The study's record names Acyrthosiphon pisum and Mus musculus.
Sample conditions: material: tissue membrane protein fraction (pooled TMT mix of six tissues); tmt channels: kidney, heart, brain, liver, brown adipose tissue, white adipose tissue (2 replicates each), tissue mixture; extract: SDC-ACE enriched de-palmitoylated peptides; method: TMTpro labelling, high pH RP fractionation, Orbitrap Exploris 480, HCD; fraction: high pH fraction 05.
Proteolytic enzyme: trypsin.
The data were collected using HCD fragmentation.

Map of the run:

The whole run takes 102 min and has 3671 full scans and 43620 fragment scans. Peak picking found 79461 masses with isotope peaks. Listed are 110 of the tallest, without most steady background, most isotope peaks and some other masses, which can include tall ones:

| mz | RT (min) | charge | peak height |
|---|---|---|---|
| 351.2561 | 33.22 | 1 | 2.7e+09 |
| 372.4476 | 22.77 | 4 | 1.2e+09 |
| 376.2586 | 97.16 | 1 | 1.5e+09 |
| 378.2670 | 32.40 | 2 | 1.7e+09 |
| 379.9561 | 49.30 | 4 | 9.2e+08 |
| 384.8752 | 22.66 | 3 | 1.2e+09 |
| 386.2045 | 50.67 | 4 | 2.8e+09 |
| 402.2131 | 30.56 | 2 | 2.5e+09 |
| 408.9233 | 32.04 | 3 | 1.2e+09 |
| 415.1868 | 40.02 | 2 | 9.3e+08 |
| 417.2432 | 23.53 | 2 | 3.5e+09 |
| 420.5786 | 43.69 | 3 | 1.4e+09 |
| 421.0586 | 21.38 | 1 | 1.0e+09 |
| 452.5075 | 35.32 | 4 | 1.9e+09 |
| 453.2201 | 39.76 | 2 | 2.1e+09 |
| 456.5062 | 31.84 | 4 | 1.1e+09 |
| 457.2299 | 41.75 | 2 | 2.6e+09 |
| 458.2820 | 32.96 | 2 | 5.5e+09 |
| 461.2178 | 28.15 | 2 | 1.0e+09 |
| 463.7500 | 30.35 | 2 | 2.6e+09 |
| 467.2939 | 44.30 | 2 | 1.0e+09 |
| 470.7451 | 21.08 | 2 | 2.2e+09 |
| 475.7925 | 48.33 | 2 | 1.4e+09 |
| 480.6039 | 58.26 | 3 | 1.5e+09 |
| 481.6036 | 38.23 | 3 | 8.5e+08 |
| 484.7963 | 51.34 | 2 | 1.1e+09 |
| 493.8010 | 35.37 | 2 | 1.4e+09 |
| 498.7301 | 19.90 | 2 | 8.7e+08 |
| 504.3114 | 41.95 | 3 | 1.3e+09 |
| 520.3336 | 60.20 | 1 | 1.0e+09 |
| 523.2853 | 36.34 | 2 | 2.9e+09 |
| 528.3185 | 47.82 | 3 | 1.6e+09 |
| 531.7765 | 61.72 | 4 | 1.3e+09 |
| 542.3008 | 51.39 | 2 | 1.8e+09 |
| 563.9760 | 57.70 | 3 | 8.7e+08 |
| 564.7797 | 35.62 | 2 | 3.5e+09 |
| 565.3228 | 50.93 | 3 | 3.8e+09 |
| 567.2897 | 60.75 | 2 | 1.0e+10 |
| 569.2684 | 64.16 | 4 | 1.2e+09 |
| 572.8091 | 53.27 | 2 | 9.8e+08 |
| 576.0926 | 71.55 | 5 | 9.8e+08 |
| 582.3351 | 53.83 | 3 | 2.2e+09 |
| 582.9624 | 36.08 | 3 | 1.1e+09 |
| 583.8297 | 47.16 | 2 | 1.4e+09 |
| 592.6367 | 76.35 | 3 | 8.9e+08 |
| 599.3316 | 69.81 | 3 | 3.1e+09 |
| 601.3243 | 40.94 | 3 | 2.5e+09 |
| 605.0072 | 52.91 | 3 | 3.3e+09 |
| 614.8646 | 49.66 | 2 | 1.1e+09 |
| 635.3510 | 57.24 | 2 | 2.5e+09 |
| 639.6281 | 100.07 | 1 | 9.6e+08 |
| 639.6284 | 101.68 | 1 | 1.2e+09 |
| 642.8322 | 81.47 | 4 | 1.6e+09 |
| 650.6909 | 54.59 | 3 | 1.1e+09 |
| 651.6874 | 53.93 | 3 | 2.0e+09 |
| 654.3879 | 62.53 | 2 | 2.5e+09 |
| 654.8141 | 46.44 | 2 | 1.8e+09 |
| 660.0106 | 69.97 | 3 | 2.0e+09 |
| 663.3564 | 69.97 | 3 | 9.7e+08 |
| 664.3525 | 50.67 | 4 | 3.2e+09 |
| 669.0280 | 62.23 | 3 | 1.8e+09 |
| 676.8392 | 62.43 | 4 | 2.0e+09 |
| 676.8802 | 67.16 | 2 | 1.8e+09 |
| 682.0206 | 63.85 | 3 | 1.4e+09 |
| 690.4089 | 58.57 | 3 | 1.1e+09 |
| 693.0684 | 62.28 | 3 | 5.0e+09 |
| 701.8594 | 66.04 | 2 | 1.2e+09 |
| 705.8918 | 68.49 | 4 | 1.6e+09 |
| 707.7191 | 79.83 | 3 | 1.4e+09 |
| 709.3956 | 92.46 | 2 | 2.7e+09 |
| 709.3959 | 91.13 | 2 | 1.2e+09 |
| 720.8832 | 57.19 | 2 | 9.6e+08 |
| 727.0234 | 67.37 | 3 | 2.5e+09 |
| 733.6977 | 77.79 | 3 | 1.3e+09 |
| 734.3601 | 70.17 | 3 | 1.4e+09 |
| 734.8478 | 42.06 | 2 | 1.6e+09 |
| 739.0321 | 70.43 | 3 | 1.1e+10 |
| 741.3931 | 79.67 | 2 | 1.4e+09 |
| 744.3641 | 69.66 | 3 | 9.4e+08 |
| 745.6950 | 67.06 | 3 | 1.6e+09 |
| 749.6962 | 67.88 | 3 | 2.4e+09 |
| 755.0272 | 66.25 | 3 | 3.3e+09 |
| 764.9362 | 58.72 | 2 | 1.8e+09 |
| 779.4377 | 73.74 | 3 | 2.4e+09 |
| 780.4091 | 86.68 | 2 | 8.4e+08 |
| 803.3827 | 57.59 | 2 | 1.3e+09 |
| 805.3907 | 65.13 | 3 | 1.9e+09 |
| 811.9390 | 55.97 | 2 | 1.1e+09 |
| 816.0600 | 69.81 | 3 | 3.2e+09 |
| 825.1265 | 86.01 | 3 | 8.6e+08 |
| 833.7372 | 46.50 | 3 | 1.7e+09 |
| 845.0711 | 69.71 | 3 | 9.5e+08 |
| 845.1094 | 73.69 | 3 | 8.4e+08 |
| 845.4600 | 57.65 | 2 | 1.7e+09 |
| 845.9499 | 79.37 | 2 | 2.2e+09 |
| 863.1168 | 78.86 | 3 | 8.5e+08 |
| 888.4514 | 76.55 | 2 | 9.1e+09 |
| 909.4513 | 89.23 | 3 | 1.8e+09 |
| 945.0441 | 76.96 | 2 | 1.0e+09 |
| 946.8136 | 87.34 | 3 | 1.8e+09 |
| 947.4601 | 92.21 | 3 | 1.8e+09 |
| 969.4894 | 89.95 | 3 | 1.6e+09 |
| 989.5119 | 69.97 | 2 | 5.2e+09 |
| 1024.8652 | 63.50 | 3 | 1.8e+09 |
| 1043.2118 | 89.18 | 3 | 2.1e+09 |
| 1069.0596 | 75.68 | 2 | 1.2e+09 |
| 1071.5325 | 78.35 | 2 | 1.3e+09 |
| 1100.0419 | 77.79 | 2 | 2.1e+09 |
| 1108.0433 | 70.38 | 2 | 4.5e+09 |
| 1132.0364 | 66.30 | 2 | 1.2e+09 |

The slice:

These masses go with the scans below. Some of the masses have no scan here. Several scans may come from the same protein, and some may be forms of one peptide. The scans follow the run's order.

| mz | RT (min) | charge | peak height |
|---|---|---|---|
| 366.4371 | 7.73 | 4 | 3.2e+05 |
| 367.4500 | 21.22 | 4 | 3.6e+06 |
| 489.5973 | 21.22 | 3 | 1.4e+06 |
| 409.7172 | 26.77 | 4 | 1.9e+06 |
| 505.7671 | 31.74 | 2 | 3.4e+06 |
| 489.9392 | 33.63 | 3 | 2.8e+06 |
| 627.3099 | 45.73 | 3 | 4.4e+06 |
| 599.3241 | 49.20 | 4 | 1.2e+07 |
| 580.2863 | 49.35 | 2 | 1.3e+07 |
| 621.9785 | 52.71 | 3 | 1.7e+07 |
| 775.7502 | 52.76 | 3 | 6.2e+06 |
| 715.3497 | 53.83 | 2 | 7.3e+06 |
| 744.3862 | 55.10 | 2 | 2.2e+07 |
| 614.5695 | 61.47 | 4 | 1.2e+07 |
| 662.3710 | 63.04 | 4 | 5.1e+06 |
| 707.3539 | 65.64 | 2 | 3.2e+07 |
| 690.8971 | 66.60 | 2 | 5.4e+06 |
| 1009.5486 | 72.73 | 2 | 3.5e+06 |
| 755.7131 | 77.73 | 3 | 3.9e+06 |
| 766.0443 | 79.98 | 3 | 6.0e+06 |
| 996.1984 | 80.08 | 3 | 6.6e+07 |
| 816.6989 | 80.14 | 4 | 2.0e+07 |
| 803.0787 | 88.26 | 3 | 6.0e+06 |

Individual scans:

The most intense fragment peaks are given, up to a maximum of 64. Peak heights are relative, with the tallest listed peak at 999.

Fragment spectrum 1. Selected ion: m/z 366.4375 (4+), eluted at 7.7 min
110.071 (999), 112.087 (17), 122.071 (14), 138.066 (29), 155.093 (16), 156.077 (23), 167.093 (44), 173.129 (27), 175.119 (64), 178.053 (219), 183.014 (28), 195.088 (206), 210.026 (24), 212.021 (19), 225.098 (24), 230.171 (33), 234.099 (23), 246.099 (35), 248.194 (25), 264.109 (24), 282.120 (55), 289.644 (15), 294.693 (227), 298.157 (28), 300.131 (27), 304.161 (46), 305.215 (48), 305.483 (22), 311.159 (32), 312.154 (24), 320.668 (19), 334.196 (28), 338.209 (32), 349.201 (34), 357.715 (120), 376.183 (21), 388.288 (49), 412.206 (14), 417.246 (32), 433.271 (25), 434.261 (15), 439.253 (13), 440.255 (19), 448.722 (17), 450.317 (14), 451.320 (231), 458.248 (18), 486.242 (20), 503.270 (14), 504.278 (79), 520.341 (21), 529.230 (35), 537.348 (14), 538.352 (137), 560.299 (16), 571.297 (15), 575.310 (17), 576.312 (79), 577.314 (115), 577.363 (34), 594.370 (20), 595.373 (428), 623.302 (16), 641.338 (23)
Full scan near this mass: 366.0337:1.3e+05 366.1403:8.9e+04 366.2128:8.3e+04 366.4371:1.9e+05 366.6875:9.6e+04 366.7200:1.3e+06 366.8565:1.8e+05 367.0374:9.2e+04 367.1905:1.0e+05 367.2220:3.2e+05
Potential peptides:
1. GSRGQHQAHSLER (confidence 0.95)
Protein: Myelin proteolipid protein (Plp1, P60202)
Peak identities:
imm. H: 110.071
imm. R-NH3: 112.087
y1: 175.119
y2: 304.161
b6²⁺: 312.154
b7²⁺: 376.183
y7-NH3²⁺: 412.206
y3: 417.246
a5: 458.248
b5: 486.242
y4: 504.278
b6: 623.302
y5: 641.338

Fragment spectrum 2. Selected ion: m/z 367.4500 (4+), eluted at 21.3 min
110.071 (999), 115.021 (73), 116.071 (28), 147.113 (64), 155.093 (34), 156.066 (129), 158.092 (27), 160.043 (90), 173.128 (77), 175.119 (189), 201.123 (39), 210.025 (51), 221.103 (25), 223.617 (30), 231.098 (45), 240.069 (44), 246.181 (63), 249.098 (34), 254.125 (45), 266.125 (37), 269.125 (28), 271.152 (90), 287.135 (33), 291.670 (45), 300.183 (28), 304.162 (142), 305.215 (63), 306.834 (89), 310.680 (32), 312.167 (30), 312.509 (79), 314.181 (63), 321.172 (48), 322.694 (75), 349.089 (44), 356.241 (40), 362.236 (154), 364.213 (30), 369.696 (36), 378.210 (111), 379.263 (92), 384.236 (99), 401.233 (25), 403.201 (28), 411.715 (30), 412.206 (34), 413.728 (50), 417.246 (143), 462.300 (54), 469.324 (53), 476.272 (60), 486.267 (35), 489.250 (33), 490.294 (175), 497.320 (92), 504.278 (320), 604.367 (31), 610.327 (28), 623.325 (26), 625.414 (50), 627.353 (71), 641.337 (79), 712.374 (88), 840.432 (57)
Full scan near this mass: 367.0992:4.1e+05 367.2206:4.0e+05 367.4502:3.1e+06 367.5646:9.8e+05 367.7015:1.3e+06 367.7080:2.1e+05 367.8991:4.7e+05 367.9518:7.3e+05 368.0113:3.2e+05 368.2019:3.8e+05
Against scan 1, this peptide measures about 4.05 Da heavier. Recurring here: scan 1's y1, y2, y3, y4 and y5. Shifted by that mass, divided by the ion's charge: scan 1's b5 to 490.294 (b2 here), b6 to 627.353 (b3 here), b6²⁺ to 314.181 (b3²⁺ here), b7²⁺ to 378.210 (b4²⁺ here).
Potential peptides:
1. [TMTpro]-GQHQAHSLER (confidence 0.99)
Protein: Myelin proteolipid protein (Plp1, P60202)
Peak identities:
imm. H: 110.071
y1-NH3: 158.092
int. SL-CO: 173.128
y1: 175.119
int. SL: 201.123
int. QH: 266.125
y2-NH3: 287.135
y2: 304.162
tag ion: 305.215
y5-H2O²⁺: 312.167
b3²⁺: 314.181
y5²⁺: 321.172
b1: 362.236
b4-NH3²⁺: 369.696
b4²⁺: 378.210
y7-H2O²⁺: 411.715
y7-NH3²⁺: 412.206
b5²⁺: 413.728
y3: 417.246
a2: 462.300
y4-H2O: 486.267
y8²⁺: 489.250
b2: 490.294
y4: 504.278
b3-NH3: 610.327
y5-H2O: 623.325
b3: 627.353
y5: 641.337
y6: 712.374
y7: 840.432

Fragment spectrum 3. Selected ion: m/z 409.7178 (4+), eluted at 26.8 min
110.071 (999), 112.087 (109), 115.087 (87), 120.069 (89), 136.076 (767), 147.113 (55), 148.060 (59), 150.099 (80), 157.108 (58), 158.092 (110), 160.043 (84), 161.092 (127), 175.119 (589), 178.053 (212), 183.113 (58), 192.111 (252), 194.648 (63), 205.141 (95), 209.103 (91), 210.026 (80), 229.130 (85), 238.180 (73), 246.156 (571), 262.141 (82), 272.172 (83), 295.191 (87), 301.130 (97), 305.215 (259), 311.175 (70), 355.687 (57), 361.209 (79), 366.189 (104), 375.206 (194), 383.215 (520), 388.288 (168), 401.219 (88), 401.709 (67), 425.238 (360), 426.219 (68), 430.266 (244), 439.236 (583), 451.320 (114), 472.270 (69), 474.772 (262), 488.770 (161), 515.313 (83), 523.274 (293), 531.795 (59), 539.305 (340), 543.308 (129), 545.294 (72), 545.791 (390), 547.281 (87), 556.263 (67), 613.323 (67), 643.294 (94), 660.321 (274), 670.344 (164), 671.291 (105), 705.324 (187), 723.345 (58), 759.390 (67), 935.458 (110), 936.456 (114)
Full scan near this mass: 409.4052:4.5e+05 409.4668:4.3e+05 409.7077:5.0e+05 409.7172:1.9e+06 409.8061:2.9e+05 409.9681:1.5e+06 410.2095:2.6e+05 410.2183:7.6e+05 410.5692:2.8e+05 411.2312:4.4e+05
Potential peptides:
1. [TMTpro]-RQC[Carbamidomethyl]QVNYHAR (confidence 0.99)
Protein: Mitochondrial outer membrane protein SLC25A46 (Slc25a46, Q9CQS4)
Peak identities:
imm. H: 110.071
imm. R-NH3: 112.087
imm. Y: 136.076
y1-H2O: 157.108
y1-NH3: 158.092
y1: 175.119
y3²⁺: 192.111
int. HA: 209.103
y2-NH3: 229.130
y2: 246.156
b2²⁺: 295.191
int. YH: 301.130
tag ion: 305.215
y3-NH3: 366.189
b3²⁺: 375.206
y3: 383.215
b4²⁺: 439.236
b5²⁺: 488.770
b6²⁺: 545.791
y5-NH3: 643.294
y5: 660.321
y6: 759.390

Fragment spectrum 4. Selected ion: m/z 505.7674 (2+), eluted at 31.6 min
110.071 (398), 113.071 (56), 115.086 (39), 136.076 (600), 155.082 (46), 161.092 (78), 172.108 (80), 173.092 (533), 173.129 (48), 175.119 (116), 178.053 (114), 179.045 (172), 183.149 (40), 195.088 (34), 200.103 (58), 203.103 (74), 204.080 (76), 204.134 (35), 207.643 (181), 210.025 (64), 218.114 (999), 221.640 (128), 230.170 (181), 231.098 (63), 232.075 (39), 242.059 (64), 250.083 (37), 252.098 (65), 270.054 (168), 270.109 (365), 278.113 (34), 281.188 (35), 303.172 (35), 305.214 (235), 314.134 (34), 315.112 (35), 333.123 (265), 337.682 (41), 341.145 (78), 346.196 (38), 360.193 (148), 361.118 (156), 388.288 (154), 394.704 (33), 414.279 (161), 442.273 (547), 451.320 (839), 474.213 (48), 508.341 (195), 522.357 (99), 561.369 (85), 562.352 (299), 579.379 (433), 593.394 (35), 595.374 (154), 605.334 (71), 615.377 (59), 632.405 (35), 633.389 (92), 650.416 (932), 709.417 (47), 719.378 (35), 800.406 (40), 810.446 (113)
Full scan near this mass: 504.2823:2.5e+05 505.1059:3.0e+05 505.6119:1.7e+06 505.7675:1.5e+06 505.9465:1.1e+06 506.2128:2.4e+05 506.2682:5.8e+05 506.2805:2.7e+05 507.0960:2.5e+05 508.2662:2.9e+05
Potential peptides:
1. [Acetyl]-M[Oxidation]GNAAGK[TMTpro] (confidence 0.55)
Protein: Jacalin-type lectin domain-containing protein (Sbpl, Q8C6D7), if the peptide is right
Peak identities:
int. AAG: 200.103
tag ion: 305.214
a3: 333.123
b3: 361.118
y1: 451.320
y2: 508.341
y3-H2O: 561.369
y3-NH3: 562.352
y3: 579.379
y4-H2O: 632.405
y4-NH3: 633.389
y4: 650.416

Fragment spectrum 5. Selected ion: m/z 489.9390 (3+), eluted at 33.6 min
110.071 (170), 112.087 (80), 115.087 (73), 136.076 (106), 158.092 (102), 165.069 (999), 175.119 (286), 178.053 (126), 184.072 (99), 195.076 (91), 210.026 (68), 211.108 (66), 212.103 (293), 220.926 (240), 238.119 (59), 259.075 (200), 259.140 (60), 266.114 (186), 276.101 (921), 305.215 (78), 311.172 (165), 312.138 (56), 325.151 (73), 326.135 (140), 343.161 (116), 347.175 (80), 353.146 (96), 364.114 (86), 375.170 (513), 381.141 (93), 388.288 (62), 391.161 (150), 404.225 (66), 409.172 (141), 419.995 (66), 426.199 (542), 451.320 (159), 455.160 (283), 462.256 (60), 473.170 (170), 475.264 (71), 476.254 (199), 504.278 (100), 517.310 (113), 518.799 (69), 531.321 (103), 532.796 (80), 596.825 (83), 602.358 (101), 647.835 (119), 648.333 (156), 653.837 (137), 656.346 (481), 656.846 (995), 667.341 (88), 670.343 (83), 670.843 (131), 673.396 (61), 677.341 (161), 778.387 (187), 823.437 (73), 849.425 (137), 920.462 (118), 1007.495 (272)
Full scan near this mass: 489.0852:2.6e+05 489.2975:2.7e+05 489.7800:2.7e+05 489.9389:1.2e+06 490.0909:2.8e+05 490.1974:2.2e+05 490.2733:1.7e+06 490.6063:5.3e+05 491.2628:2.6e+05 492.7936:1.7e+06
Potential peptides:
1. [TMTpro]-RSAATC[Carbamidomethyl]LQTR (confidence 0.99)
Protein: [Pyruvate dehydrogenase [acetyl-transferring]]-phosphatase 1, mitochondrial (Pdp1, Q3UV70)
Peak identities:
imm. R-NH3: 112.087
y1-NH3: 158.092
y1: 175.119
y2-NH3: 259.140
tag ion: 305.215
y3: 404.225
b6²⁺: 476.254
y4: 517.310
b2-NH3: 531.321
b7²⁺: 532.796
b8²⁺: 596.825
b3-NH3: 602.358
b4-NH3: 673.396
y5: 677.341
y6: 778.387
y7: 849.425
y8: 920.462
y9: 1007.495

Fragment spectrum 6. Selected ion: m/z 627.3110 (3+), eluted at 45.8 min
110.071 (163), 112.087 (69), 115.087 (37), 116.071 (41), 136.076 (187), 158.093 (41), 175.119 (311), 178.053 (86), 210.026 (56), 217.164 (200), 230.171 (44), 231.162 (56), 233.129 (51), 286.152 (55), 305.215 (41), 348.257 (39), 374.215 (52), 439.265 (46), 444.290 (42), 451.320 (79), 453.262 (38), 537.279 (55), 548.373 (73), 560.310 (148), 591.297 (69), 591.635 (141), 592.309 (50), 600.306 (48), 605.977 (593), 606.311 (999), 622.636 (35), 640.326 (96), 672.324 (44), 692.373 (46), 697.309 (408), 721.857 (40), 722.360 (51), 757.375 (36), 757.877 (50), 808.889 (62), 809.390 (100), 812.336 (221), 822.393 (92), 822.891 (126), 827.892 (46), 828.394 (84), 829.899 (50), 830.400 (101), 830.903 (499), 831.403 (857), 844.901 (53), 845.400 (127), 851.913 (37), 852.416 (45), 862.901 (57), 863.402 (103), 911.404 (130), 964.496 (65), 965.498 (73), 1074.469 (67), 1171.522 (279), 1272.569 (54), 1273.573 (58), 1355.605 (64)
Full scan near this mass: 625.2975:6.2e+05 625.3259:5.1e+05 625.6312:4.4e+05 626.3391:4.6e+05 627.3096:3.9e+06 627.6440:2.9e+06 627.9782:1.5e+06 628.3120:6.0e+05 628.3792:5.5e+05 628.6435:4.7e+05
Potential peptides:
1. [TMTpro]-RM[Oxidation]TPYVDC[Carbamidomethyl]YAQR (confidence 0.99)
Protein: Cytochrome c oxidase subunit 4 isoform 2, mitochondrial (Cox4i2, Q91W29)
Peak identities:
imm. R-NH3: 112.087
imm. Y: 136.076
y1-NH3: 158.093
y1: 175.119
b1²⁺: 231.162
y2-NH3: 286.152
tag ion: 305.215
y3: 374.215
y4: 537.279
b7²⁺: 592.309
precursor-CH4SO³⁺: 605.977
precursor-CH4SO³⁺ iso1: 606.311
b8²⁺: 672.324
b3-NH3: 692.373
y5: 697.309
y6: 812.336
y7: 911.404
y8: 1074.469
y9: 1171.522
y10: 1272.569
y10 iso1: 1273.573
y11-CH4SO: 1355.605

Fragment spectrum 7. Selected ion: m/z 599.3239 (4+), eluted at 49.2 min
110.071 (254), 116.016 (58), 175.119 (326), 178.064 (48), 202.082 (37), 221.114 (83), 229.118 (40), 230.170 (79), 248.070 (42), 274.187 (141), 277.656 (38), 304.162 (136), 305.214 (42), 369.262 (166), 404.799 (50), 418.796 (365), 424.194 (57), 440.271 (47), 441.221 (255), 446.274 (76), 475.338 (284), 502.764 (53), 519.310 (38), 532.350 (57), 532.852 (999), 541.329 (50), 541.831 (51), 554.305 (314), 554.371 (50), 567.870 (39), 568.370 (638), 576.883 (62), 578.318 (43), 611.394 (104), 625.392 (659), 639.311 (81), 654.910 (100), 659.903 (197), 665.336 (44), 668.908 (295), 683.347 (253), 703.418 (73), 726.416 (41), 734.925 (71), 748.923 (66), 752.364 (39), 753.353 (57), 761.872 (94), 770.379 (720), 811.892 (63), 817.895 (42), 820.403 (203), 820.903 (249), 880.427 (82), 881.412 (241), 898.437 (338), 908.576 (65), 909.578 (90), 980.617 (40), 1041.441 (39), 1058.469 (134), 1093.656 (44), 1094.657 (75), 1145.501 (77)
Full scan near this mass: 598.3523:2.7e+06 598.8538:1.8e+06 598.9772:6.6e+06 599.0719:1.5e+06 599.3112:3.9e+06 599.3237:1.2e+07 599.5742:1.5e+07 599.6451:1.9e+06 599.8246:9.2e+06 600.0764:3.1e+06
Potential peptides:
1. [TMTpro]-K[TMTpro]VLDANSC[Carbamidomethyl]QSELHER (confidence 0.99)
Protein: Serine/threonine-protein kinase MARK2 (Mark2, Q05512)
Peak identities:
imm. H: 110.071
y1: 175.119
int. NS: 202.082
y3²⁺: 221.114
int. LD: 229.118
int. SC[Carbamidomethyl]: 248.070
y4²⁺: 277.656
y2: 304.162
tag ion: 305.214
b1²⁺: 369.262
b2²⁺: 418.796
y3-NH3: 424.194
y3: 441.221
b3²⁺: 475.338
b4²⁺: 532.852
y4: 554.305
b5²⁺: 568.370
b6²⁺: 625.392
b7-H2O²⁺: 659.903
y5-H2O: 665.336
b7²⁺: 668.908
y5: 683.347
b8²⁺: 748.923
y6-H2O: 752.364
y6-NH3: 753.353
y6: 770.379
y7-H2O: 880.427
y7-NH3: 881.412
y7: 898.437
y8-NH3: 1041.441
y8: 1058.469
y9: 1145.501

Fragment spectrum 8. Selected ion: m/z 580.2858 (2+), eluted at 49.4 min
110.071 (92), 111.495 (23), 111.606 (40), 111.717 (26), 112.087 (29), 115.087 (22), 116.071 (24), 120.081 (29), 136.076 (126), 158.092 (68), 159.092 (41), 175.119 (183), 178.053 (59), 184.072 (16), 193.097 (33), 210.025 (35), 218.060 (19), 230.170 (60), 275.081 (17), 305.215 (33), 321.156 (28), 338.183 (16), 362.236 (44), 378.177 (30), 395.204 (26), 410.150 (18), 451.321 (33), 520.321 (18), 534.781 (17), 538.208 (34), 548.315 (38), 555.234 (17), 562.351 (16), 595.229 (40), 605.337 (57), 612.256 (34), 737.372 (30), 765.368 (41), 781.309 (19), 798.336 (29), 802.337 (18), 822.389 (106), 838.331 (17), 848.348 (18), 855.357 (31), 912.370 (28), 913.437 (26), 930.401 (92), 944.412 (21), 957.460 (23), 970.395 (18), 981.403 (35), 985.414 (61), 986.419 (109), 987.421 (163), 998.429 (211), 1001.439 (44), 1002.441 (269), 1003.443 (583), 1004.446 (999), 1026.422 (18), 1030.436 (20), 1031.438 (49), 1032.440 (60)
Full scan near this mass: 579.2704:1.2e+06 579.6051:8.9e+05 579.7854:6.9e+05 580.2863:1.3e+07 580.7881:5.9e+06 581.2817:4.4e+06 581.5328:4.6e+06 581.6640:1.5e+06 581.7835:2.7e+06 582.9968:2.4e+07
Potential peptides:
1. [TMTpro]-GWGC[Carbamidomethyl]GYR (confidence 0.99)
Protein: Zinc finger-containing ubiquitin peptidase 1 (Zup1, Q3T9Z9) (or a close relative)
Peak identities:
imm. R-NH3: 112.087
imm. Y: 136.076
y1-NH3: 158.092
imm. W: 159.092
y1: 175.119
int. GC[Carbamidomethyl]G: 275.081
tag ion: 305.215
y2-NH3: 321.156
y2: 338.183
b1: 362.236
y3-NH3: 378.177
y3: 395.204
a2: 520.321
y4-NH3: 538.208
b2: 548.315
y4: 555.234
y5-NH3: 595.229
b3: 605.337
y5: 612.256
a4: 737.372
b4: 765.368
y6-NH3: 781.309
y6: 798.336
b5: 822.389

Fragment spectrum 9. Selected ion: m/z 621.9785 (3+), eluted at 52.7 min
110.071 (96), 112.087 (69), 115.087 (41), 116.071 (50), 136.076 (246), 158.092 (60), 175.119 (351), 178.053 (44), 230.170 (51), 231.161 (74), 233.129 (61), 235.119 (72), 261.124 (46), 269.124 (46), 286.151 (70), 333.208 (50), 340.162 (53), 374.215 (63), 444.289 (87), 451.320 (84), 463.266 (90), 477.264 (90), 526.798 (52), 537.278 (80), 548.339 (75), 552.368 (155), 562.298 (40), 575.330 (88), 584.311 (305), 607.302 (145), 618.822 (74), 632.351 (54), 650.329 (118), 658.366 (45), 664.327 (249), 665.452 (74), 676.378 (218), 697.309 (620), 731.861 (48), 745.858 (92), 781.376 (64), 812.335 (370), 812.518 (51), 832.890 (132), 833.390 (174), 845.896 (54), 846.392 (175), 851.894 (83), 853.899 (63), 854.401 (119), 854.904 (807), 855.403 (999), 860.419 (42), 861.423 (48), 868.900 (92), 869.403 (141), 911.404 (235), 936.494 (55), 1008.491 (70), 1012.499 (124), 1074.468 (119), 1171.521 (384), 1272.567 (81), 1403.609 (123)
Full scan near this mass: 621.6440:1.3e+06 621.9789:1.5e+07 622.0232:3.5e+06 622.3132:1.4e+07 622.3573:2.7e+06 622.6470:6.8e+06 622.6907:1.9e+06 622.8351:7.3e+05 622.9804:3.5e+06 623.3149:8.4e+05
Relative to scan 6, this peptide measures about 16.00 Da lighter. The peaks in common include that scan's y3, y4, y5, y6, y7, y8, y9 and y10. Shifted by that mass, divided by the ion's charge: scan 6's b7²⁺ to 584.311, b8²⁺ to 664.327.
Potential peptides:
1. [TMTpro]-RMTPYVDC[Carbamidomethyl]YAQR (confidence 0.99)
Protein: Cytochrome c oxidase subunit 4 isoform 2, mitochondrial (Cox4i2, Q91W29)
Peak identities:
imm. R-NH3: 112.087
imm. Y: 136.076
y1-NH3: 158.092
y1: 175.119
b1²⁺: 231.161
int. PY-CO: 233.129
int. PY: 261.124
y2-NH3: 286.151
y3: 374.215
b5²⁺: 477.264
b6²⁺: 526.798
y4: 537.278
b2-NH3: 575.330
b7²⁺: 584.311
b8²⁺: 664.327
b3-NH3: 676.378
y5: 697.309
b9²⁺: 745.858
b10²⁺: 781.376
y6: 812.335
y7: 911.404
b5-NH3: 936.494
y8: 1074.468
y9: 1171.521
y10: 1272.567
y11: 1403.609

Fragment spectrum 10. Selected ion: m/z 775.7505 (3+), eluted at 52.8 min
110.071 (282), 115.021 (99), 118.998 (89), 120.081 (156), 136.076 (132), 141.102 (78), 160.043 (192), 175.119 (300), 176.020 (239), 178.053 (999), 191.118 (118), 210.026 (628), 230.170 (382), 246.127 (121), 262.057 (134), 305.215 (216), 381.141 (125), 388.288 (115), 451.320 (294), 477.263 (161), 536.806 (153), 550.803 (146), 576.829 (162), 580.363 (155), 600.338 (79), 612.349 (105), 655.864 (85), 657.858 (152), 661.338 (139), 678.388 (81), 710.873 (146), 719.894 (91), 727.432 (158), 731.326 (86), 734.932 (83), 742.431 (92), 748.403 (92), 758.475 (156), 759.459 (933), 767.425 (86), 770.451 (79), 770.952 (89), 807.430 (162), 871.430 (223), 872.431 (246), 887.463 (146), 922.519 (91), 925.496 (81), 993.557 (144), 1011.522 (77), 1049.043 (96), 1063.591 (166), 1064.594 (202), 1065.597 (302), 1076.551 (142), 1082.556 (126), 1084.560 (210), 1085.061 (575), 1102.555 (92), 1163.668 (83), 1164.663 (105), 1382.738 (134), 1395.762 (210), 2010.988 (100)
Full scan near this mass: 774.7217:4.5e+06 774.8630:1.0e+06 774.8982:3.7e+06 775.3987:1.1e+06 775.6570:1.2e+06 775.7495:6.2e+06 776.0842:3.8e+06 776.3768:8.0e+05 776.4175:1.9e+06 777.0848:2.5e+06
Potential peptides:
1. [TMTpro]-GDK[TMTpro]ENASQC[Carbamidomethyl]FEK[TMTpro] (confidence 0.99)
Protein: RNA polymerase-associated protein CTR9 homolog (Ctr9, Q62018)
Peak identities:
imm. F: 120.081
tag ion: 305.215
y1: 451.320
b2: 477.263
b5²⁺: 576.829
y2: 580.363
b6²⁺: 612.349
b7²⁺: 655.864
b8²⁺: 719.894
y3: 727.432
y4: 887.463
y6: 1102.555

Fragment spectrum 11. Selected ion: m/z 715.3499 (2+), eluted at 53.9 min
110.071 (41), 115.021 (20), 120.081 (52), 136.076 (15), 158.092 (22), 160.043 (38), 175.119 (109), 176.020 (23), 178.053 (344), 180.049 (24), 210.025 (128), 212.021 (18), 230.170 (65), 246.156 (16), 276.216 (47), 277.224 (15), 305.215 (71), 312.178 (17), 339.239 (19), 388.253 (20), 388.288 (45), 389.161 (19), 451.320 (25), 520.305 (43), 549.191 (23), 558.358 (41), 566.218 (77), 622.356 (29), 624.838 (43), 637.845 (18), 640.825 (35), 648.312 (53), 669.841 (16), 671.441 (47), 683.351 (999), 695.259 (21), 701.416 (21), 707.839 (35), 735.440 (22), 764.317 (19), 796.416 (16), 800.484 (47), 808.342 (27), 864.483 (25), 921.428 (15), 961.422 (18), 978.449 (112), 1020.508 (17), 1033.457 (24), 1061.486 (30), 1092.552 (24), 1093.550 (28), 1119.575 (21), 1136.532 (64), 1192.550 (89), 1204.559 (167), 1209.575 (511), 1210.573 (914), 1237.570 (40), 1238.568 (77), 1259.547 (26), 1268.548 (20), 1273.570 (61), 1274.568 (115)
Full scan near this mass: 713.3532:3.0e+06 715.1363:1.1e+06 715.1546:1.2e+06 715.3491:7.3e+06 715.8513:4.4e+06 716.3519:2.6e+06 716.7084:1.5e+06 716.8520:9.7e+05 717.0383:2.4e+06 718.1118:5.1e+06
Potential peptides:
1. [TMTpro]-M[Oxidation]GLLEC[Carbamidomethyl]C[Carbamidomethyl]AR (confidence 0.90)
Protein: Myelin proteolipid protein (Plp1, P60202)
Peak identities:
y1-NH3: 158.092
y1: 175.119
y2: 246.156
tag ion: 305.215
y3-NH3: 389.161
y4-NH3: 549.191
b3-CH4SO: 558.358
y4: 566.218
b3: 622.356
b4-CH4SO: 671.441
precursor-CH4SO²⁺: 683.351
y5: 695.259
b4: 735.440
b5-CH4SO: 800.484
y6: 808.342
b5: 864.483
y7: 921.428
y8-NH3: 961.422
y8: 978.449
b8-H2O: 1237.570

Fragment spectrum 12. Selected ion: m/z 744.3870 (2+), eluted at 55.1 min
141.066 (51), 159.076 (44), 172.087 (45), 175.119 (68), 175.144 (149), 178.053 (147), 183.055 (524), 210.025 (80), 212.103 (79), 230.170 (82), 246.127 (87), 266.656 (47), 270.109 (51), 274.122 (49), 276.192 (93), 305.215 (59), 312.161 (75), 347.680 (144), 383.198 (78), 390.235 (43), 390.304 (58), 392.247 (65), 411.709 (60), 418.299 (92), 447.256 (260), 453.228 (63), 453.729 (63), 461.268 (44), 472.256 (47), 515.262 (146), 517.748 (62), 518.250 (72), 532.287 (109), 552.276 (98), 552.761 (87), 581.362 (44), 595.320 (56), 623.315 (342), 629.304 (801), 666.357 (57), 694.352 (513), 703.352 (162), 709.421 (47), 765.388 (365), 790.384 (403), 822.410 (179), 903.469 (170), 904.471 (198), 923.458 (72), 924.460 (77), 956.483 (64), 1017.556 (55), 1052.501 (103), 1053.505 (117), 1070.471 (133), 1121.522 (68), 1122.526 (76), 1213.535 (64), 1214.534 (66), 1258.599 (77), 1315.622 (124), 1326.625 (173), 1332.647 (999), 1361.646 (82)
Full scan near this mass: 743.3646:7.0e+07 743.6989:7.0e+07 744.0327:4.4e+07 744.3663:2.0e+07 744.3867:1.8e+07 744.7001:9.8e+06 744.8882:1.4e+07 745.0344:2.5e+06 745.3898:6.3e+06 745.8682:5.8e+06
Potential peptides:
1. [TMTpro]-IYQC[Carbamidomethyl]SPPYR (confidence 0.90)
Protein: Tubulointerstitial nephritis antigen-like (Tinag, Q9WUR0)
Peak identities:
y1: 175.119
tag ion: 305.215
a1: 390.304
b1: 418.299
y4-NH3: 515.262
y4: 532.287
b2: 581.362
b3: 709.421
b5: 956.483
y8: 1070.471

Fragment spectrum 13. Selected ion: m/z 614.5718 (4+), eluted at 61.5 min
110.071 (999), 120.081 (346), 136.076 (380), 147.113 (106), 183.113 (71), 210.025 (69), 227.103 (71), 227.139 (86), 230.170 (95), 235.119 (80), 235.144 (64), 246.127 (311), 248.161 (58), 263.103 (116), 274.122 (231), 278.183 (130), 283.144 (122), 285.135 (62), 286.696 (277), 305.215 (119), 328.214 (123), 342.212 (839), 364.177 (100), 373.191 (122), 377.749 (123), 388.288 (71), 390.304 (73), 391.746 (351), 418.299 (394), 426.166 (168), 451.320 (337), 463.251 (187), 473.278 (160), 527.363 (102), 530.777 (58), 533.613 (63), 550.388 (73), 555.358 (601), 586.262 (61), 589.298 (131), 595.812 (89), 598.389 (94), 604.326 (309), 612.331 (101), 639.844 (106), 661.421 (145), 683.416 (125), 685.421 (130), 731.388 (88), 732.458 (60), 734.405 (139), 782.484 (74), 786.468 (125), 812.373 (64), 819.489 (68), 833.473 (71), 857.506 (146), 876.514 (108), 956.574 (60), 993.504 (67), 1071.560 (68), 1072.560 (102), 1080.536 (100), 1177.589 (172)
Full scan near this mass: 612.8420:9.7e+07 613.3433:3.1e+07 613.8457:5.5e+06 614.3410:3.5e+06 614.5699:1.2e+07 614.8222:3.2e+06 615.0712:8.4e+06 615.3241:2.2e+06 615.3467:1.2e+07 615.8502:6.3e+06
Potential peptides: not identified

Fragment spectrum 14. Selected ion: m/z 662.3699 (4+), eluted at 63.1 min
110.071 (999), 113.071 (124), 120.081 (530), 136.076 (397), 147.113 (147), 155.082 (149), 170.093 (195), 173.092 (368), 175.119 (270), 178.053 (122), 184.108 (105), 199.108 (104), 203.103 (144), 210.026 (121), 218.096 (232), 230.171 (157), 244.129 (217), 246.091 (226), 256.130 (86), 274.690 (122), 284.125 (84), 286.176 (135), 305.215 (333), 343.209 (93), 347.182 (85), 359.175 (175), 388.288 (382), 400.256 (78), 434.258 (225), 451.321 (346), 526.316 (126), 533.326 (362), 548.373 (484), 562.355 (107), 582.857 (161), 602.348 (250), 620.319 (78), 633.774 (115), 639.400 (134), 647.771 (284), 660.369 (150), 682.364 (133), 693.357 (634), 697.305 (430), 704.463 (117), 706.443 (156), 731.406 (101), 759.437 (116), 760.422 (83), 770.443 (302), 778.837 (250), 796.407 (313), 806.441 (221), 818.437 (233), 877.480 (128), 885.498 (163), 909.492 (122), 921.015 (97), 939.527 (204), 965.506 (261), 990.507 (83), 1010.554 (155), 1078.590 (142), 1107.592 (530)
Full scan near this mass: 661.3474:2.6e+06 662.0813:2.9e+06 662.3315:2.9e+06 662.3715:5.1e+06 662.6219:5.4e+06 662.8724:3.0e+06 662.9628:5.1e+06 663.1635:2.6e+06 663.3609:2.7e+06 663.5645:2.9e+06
Potential peptides:
1. [TMTpro]-EVC[Carbamidomethyl]LATEK[TMTpro]PTINGEAIHR (confidence 0.99)
Protein: DNA mismatch repair protein Msh6 (Msh6, P54276)
Peak identities:
imm. H: 110.071
y1: 175.119
int. LAT: 286.176
tag ion: 305.215
b1: 434.258
b2: 533.326
y6: 682.364
b3: 693.357
b8²⁺: 770.443
y7: 796.407
b4: 806.441
b5: 877.480
y13²⁺: 885.498
y8: 909.492
y14²⁺: 921.015
y10: 1107.592

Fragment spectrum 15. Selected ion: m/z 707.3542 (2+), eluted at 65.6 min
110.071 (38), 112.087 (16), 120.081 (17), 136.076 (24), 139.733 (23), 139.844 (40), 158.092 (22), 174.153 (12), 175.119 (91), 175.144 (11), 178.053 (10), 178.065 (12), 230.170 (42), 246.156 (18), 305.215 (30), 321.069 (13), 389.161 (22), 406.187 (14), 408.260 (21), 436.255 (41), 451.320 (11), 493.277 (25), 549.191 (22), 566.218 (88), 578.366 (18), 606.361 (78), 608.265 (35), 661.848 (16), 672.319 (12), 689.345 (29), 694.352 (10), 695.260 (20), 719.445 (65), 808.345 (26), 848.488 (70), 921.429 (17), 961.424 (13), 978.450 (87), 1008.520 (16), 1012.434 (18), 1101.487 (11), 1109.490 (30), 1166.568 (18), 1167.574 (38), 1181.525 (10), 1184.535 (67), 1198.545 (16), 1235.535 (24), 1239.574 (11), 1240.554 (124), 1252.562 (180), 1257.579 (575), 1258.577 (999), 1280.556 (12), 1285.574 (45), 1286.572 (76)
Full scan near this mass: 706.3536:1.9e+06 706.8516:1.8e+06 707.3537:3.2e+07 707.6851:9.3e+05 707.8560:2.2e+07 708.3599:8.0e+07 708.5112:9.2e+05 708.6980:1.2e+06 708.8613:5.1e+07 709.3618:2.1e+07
Compared with scan 11, the neutral mass is about 15.99 Da lighter. The peaks in common include that scan's y1, y2, y4, y5, y6, y7 and y8. Moved by the same mass: scan 11's b3 to 606.361, b4 to 719.445, b5 to 848.488.
Potential peptides:
1. [TMTpro]-MGLLEC[Carbamidomethyl]C[Carbamidomethyl]AR (confidence 0.99)
Protein: Myelin proteolipid protein (Plp1, P60202)
Peak identities:
imm. R-NH3: 112.087
y1-NH3: 158.092
y1: 175.119
y2: 246.156
tag ion: 305.215
y3-NH3: 389.161
y3: 406.187
a1: 408.260
b1: 436.255
b2: 493.277
y4-NH3: 549.191
y4: 566.218
a3: 578.366
b3: 606.361
y5: 695.260
b4: 719.445
y6: 808.345
b5: 848.488
y7: 921.429
y8-NH3: 961.424
y8: 978.450
b6: 1008.520

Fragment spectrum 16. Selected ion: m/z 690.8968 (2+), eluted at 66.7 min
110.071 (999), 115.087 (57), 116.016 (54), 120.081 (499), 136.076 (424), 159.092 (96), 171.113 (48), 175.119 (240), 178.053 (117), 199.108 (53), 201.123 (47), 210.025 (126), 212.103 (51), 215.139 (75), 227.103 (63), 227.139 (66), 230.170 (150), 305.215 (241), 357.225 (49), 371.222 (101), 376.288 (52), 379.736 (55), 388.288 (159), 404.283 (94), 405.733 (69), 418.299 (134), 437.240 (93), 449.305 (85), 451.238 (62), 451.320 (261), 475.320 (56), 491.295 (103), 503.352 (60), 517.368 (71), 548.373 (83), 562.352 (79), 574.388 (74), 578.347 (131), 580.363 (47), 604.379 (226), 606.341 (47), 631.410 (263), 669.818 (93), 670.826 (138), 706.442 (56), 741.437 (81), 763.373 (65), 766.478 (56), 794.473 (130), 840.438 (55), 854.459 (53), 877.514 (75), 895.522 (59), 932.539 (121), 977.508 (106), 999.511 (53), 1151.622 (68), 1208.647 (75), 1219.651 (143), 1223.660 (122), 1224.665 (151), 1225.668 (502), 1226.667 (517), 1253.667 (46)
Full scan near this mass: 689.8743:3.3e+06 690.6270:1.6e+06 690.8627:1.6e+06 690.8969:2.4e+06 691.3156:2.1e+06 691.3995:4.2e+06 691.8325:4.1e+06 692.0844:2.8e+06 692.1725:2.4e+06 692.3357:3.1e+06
Potential peptides:
1. [TMTpro]-VVLTC[Carbamidomethyl]ELSR (confidence 0.90)
Protein: Obscurin-like protein 1 (Obsl1, D3YYU8)
Peak identities:
y1: 175.119
tag ion: 305.215
y3-H2O: 357.225
a1: 376.288
b1: 404.283
b2: 503.352
b5: 877.514
y8: 977.508

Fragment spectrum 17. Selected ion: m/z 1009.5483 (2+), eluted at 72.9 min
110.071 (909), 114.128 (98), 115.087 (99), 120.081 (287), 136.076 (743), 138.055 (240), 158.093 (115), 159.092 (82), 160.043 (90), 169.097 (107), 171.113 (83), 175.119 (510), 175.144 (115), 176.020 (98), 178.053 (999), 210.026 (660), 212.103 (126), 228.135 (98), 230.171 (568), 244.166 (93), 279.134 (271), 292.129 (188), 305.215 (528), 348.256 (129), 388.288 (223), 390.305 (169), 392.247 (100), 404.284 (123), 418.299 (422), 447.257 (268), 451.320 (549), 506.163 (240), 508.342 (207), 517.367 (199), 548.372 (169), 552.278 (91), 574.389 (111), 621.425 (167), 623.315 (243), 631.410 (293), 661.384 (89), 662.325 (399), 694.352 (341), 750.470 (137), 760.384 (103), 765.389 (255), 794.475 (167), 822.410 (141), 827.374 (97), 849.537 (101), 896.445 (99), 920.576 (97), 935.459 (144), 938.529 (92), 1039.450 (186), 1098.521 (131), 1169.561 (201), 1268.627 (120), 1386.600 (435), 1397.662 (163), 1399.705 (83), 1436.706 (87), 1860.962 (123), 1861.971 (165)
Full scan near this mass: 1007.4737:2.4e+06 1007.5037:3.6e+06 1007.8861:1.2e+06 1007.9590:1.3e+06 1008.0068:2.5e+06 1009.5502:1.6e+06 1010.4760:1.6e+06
Potential peptides:
1. [TMTpro]-IENC[Carbamidomethyl]NYAVELGK[TMTpro] (confidence 0.50)
2. [TMTpro]-LENC[Carbamidomethyl]NYAVELGK[TMTpro] (confidence 0.50)
The sequence fits with Ile and with Leu.
Protein: Plastin-3 (Pls3, Q99K51) (or a close relative)
Peak identities for the first candidate:
imm. Y: 136.076
tag ion: 305.215
a1: 390.305
b1: 418.299
y1: 451.320
y2: 508.342
y3: 621.425
b3: 661.384
y4: 750.470
y5: 849.537
y6: 920.576
b5: 935.459
b6: 1098.521
b7: 1169.561
b8: 1268.627
b9: 1397.662

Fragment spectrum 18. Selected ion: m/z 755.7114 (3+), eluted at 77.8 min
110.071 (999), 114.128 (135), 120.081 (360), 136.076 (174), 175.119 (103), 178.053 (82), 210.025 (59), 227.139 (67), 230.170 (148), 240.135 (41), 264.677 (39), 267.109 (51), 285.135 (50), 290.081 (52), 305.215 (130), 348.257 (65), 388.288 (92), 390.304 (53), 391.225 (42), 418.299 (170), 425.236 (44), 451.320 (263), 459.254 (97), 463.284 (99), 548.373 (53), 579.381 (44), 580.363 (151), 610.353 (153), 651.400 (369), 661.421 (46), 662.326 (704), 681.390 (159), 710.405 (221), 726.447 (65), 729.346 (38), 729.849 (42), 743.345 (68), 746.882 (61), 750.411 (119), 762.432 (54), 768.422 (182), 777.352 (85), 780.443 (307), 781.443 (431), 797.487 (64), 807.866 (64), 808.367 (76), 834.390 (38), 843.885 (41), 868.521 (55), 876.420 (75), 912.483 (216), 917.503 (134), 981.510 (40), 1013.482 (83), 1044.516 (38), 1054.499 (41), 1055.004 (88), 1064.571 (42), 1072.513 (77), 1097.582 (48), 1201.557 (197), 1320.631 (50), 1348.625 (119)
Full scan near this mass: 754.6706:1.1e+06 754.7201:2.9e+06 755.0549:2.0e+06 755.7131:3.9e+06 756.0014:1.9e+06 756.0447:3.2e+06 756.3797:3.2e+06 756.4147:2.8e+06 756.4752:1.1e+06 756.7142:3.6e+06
Potential peptides:
1. [TMTpro]-LYEAMC[Carbamidomethyl]EFHEAEK[TMTpro] (confidence 0.99)
Protein: RNA polymerase-associated protein CTR9 homolog (Ctr9, Q62018)
Peak identities:
imm. H: 110.071
imm. F: 120.081
imm. Y: 136.076
int. HE: 267.109
int. FH: 285.135
int. C[Carbamidomethyl]E: 290.081
tag ion: 305.215
a1: 390.304
b1: 418.299
y1: 451.320
y5²⁺: 459.254
y2: 580.363
y3: 651.400
b3: 710.405
b9²⁺: 743.345
y4-H2O: 762.432
y4: 780.443
b4: 781.443
b10²⁺: 807.866
b10²⁺ iso1: 808.367
b5: 912.483
y5: 917.503
a6: 1044.516
b6-H2O: 1054.499
y6: 1064.571
b6: 1072.513
b7: 1201.557
a8: 1320.631
b8: 1348.625

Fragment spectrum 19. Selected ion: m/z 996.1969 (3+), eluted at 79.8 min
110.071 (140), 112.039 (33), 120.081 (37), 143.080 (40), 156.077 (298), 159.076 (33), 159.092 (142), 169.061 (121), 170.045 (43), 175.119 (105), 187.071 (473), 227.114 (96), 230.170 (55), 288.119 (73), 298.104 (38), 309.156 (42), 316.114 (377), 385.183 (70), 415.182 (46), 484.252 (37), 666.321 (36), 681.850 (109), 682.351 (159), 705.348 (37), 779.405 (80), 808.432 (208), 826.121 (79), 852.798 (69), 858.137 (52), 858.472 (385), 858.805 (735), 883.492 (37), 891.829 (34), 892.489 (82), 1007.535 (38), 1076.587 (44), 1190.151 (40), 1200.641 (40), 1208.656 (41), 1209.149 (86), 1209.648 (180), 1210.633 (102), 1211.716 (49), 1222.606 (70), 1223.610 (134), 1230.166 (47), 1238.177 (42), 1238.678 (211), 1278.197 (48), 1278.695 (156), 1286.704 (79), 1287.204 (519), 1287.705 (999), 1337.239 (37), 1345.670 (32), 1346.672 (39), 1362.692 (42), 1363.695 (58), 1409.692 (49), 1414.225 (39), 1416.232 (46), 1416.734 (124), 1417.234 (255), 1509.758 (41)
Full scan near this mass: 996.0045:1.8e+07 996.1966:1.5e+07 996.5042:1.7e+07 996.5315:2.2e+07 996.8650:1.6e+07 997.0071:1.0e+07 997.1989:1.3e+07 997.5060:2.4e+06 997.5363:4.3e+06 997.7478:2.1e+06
Potential peptides:
1. [Acetyl]-SGEVPPNINIK[TMTpro]EPRWDQSTFIGR (confidence 0.90)
Protein: Sideroflexin-1 (Sfxn1, Q99JR1)
Peak identities:
imm. F: 120.081
a2: 159.076
imm. W: 159.092
b2-H2O: 169.061
y1: 175.119
b2: 187.071
a3: 288.119
b3-H2O: 298.104
int. PPN: 309.156
b3: 316.114
b4: 415.182
y11²⁺: 681.850
y11²⁺ iso1: 682.351
y7: 808.432
y18²⁺: 1238.177
y19-NH3²⁺: 1278.197
y19²⁺: 1286.704
y11-NH3: 1345.670
y11-NH3 iso1: 1346.672
y11: 1362.692
y11 iso1: 1363.695

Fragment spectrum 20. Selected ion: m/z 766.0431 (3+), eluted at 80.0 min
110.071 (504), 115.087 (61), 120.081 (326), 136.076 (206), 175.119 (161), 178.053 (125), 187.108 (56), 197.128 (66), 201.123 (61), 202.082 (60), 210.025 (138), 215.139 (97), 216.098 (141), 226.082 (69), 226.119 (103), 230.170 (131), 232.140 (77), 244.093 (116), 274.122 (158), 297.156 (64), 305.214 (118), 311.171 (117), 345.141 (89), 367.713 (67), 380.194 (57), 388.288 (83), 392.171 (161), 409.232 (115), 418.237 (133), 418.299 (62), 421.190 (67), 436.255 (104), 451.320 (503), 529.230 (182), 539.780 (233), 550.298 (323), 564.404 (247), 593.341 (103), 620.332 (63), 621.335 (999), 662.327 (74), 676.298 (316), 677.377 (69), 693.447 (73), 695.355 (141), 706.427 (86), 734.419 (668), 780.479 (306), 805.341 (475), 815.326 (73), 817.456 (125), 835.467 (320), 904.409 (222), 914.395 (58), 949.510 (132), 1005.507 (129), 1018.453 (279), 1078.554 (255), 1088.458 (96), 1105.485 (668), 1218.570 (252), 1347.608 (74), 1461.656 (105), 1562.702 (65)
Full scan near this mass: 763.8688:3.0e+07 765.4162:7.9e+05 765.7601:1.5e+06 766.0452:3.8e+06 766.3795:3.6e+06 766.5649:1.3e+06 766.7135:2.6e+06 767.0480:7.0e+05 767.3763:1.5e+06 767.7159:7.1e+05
Potential peptides:
1. [TMTpro]-MNALTNELSNVEFHC[Carbamidomethyl]GR (confidence 0.99)
Protein: tRNA (uracil-5-)-methyltransferase homolog A (Trmt2a, Q8BNV1)
Peak identities:
imm. H: 110.071
imm. F: 120.081
y1: 175.119
int. LT-H2O: 197.128
int. LS: 201.123
int. SN: 202.082
int. LT: 215.139
int. TN: 216.098
int. NE-H2O: 226.082
y2: 232.140
int. NE: 244.093
tag ion: 305.214
int. TNE: 345.141
y3: 392.171
b1: 436.255
y4: 529.230
b2: 550.298
a3: 593.341
b3: 621.335
y5: 676.298
a4: 706.427
b4: 734.419
y6: 805.341
b5-H2O: 817.456
b5: 835.467
y7: 904.409
b6: 949.510
y8: 1018.453
b7: 1078.554
y9-NH3: 1088.458
y9: 1105.485
y10: 1218.570
y11: 1347.608
y12: 1461.656
y13: 1562.702

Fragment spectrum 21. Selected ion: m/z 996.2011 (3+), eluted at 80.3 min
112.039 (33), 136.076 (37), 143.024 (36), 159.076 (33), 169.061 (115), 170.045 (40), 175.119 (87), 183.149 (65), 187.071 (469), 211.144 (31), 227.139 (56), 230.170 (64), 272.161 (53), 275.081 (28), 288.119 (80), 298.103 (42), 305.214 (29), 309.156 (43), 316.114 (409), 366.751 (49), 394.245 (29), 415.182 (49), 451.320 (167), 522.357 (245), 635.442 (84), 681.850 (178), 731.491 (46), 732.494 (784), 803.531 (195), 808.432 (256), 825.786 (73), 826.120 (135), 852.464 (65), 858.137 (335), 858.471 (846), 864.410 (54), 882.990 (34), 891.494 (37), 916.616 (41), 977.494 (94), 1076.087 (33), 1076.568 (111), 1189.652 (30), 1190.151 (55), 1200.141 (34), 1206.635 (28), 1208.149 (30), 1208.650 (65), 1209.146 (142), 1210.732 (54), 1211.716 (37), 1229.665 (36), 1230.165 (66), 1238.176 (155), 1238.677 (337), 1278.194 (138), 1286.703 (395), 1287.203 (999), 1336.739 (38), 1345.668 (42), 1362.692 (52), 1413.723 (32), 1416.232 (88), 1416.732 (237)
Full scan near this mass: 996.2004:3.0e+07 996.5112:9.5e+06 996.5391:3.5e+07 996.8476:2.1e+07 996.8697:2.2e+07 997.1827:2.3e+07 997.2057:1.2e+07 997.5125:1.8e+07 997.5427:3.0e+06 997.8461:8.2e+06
The same precursor as scan 19. The peaks in common include scan 19's b3, b4, y1, y7, y11, y11²⁺, y18²⁺ and y19²⁺.
Potential peptides:
1. [Acetyl]-SGEVPPNINIK[TMTpro]EPRWDQSTFIGR (confidence 0.90)
Protein: Sideroflexin-1 (Sfxn1, Q99JR1)
Peak identities:
a2: 159.076
b2-H2O: 169.061
y1: 175.119
b2: 187.071
a3: 288.119
b3-H2O: 298.103
tag ion: 305.214
int. PPN: 309.156
b3: 316.114
b4: 415.182
y11²⁺: 681.850
y7: 808.432
b13-H2O²⁺: 852.464
y15²⁺: 1076.087
y17²⁺: 1189.652
y17²⁺ iso1: 1190.151
y18-NH3²⁺: 1229.665
y18-NH3²⁺ iso1: 1230.165
y18²⁺: 1238.176
y18²⁺ iso1: 1238.677
y19-NH3²⁺: 1278.194
y19²⁺: 1286.703
y19²⁺ iso1: 1287.203
y11-NH3: 1345.668
y11: 1362.692

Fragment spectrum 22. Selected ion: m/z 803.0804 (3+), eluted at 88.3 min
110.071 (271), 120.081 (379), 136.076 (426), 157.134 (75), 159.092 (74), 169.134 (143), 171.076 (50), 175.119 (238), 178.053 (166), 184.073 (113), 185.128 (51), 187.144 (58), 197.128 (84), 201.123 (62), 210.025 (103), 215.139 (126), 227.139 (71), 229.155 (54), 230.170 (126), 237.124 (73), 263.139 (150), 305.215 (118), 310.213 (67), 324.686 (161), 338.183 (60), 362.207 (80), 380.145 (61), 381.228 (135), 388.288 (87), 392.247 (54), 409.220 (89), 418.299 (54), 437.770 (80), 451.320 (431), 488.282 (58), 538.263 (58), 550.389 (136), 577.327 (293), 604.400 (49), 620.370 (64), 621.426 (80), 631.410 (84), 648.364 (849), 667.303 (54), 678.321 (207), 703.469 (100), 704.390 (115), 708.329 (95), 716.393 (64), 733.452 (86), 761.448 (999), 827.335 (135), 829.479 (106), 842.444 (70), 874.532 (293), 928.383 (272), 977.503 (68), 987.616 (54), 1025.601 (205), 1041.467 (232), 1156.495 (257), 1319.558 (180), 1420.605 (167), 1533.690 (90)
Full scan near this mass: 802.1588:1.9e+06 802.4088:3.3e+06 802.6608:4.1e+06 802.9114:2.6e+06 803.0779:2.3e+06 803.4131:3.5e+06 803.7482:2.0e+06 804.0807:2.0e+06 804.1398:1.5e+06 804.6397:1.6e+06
Potential peptides:
1. [TMTpro]-SANALILTYDITC[Carbamidomethyl]EESFR (confidence 0.99)
Protein: Ras-related protein Rab-30 (Rab30, Q923S9)
Peak identities:
imm. F: 120.081
imm. Y: 136.076
int. AL-CO: 157.134
y1: 175.119
int. AL: 185.128
int. LT-CO: 187.144
int. LT-H2O: 197.128
int. LT: 215.139
tag ion: 305.215
int. TYD: 380.145
b1: 392.247
y3: 409.220
y4: 538.263
b3: 577.327
a4: 620.370
b4: 648.364
y5: 667.303
a5: 733.452
b5: 761.448
y6: 827.335
b6: 874.532
y7: 928.383
b7: 987.616
y8: 1041.467
y9: 1156.495
y10: 1319.558
y11: 1420.605
y12: 1533.690

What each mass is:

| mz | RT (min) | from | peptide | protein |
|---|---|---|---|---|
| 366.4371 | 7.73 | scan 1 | GSRGQHQAHSLER | Plp1 |
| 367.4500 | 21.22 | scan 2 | [TMTpro]-GQHQAHSLER | Plp1 |
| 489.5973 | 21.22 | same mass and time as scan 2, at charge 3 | [TMTpro]-GQHQAHSLER | Plp1 |
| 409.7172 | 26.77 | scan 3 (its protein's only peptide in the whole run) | [TMTpro]-RQC[Carbamidomethyl]QVNYHAR | Slc25a46 (rests on one peptide) |
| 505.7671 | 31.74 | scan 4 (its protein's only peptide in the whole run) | [Acetyl]-M[Oxidation]GNAAGK[TMTpro] (uncertain) | Sbpl, if the peptide is right (rests on one peptide) |
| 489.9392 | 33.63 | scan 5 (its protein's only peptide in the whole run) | [TMTpro]-RSAATC[Carbamidomethyl]LQTR | Pdp1 (rests on one peptide) |
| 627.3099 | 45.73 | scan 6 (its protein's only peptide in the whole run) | [TMTpro]-RM[Oxidation]TPYVDC[Carbamidomethyl]YAQR | Cox4i2 (rests on one peptide) |
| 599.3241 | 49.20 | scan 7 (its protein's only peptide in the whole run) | [TMTpro]-K[TMTpro]VLDANSC[Carbamidomethyl]QSELHER | Mark2 (rests on one peptide) |
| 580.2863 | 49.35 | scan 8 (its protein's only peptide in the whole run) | [TMTpro]-GWGC[Carbamidomethyl]GYR | Zup1 (or a close relative) (rests on one peptide) |
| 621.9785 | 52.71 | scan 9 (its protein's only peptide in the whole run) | [TMTpro]-RMTPYVDC[Carbamidomethyl]YAQR | Cox4i2 (rests on one peptide) |
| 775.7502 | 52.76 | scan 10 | [TMTpro]-GDK[TMTpro]ENASQC[Carbamidomethyl]FEK[TMTpro] | Ctr9 |
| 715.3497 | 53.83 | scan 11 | [TMTpro]-M[Oxidation]GLLEC[Carbamidomethyl]C[Carbamidomethyl]AR | Plp1 |
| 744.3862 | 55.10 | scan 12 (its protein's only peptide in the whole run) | [TMTpro]-IYQC[Carbamidomethyl]SPPYR | Tinag (rests on one peptide) |
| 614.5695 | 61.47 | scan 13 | unknown | - |
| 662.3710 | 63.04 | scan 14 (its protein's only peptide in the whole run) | [TMTpro]-EVC[Carbamidomethyl]LATEK[TMTpro]PTINGEAIHR | Msh6 (rests on one peptide) |
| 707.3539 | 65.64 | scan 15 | [TMTpro]-MGLLEC[Carbamidomethyl]C[Carbamidomethyl]AR | Plp1 |
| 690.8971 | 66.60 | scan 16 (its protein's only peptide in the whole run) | [TMTpro]-VVLTC[Carbamidomethyl]ELSR | Obsl1 (rests on one peptide) |
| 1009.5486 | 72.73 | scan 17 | [TMTpro]-IENC[Carbamidomethyl]NYAVELGK[TMTpro] (I or L uncertain) | Pls3 (or a close relative) |
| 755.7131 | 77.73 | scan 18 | [TMTpro]-LYEAMC[Carbamidomethyl]EFHEAEK[TMTpro] | Ctr9 |
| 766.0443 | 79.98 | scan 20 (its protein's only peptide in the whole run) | [TMTpro]-MNALTNELSNVEFHC[Carbamidomethyl]GR | Trmt2a (rests on one peptide) |
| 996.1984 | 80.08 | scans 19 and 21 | [Acetyl]-SGEVPPNINIK[TMTpro]EPRWDQSTFIGR | Sfxn1 |
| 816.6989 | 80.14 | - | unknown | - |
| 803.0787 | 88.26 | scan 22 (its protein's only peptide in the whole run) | [TMTpro]-SANALILTYDITC[Carbamidomethyl]EESFR | Rab30 (rests on one peptide) |

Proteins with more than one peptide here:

- Scans 1, 2, 11 and 15: 3 peptides of Myelin proteolipid protein (Plp1, P60202). These scans cover residues 1-9 and 125-137 of its 277 residues.
- Scans 10 and 18: 2 peptides of RNA polymerase-associated protein CTR9 homolog (Ctr9, Q62018). These scans cover residues 355-366 and 506-518 of its 1173 residues.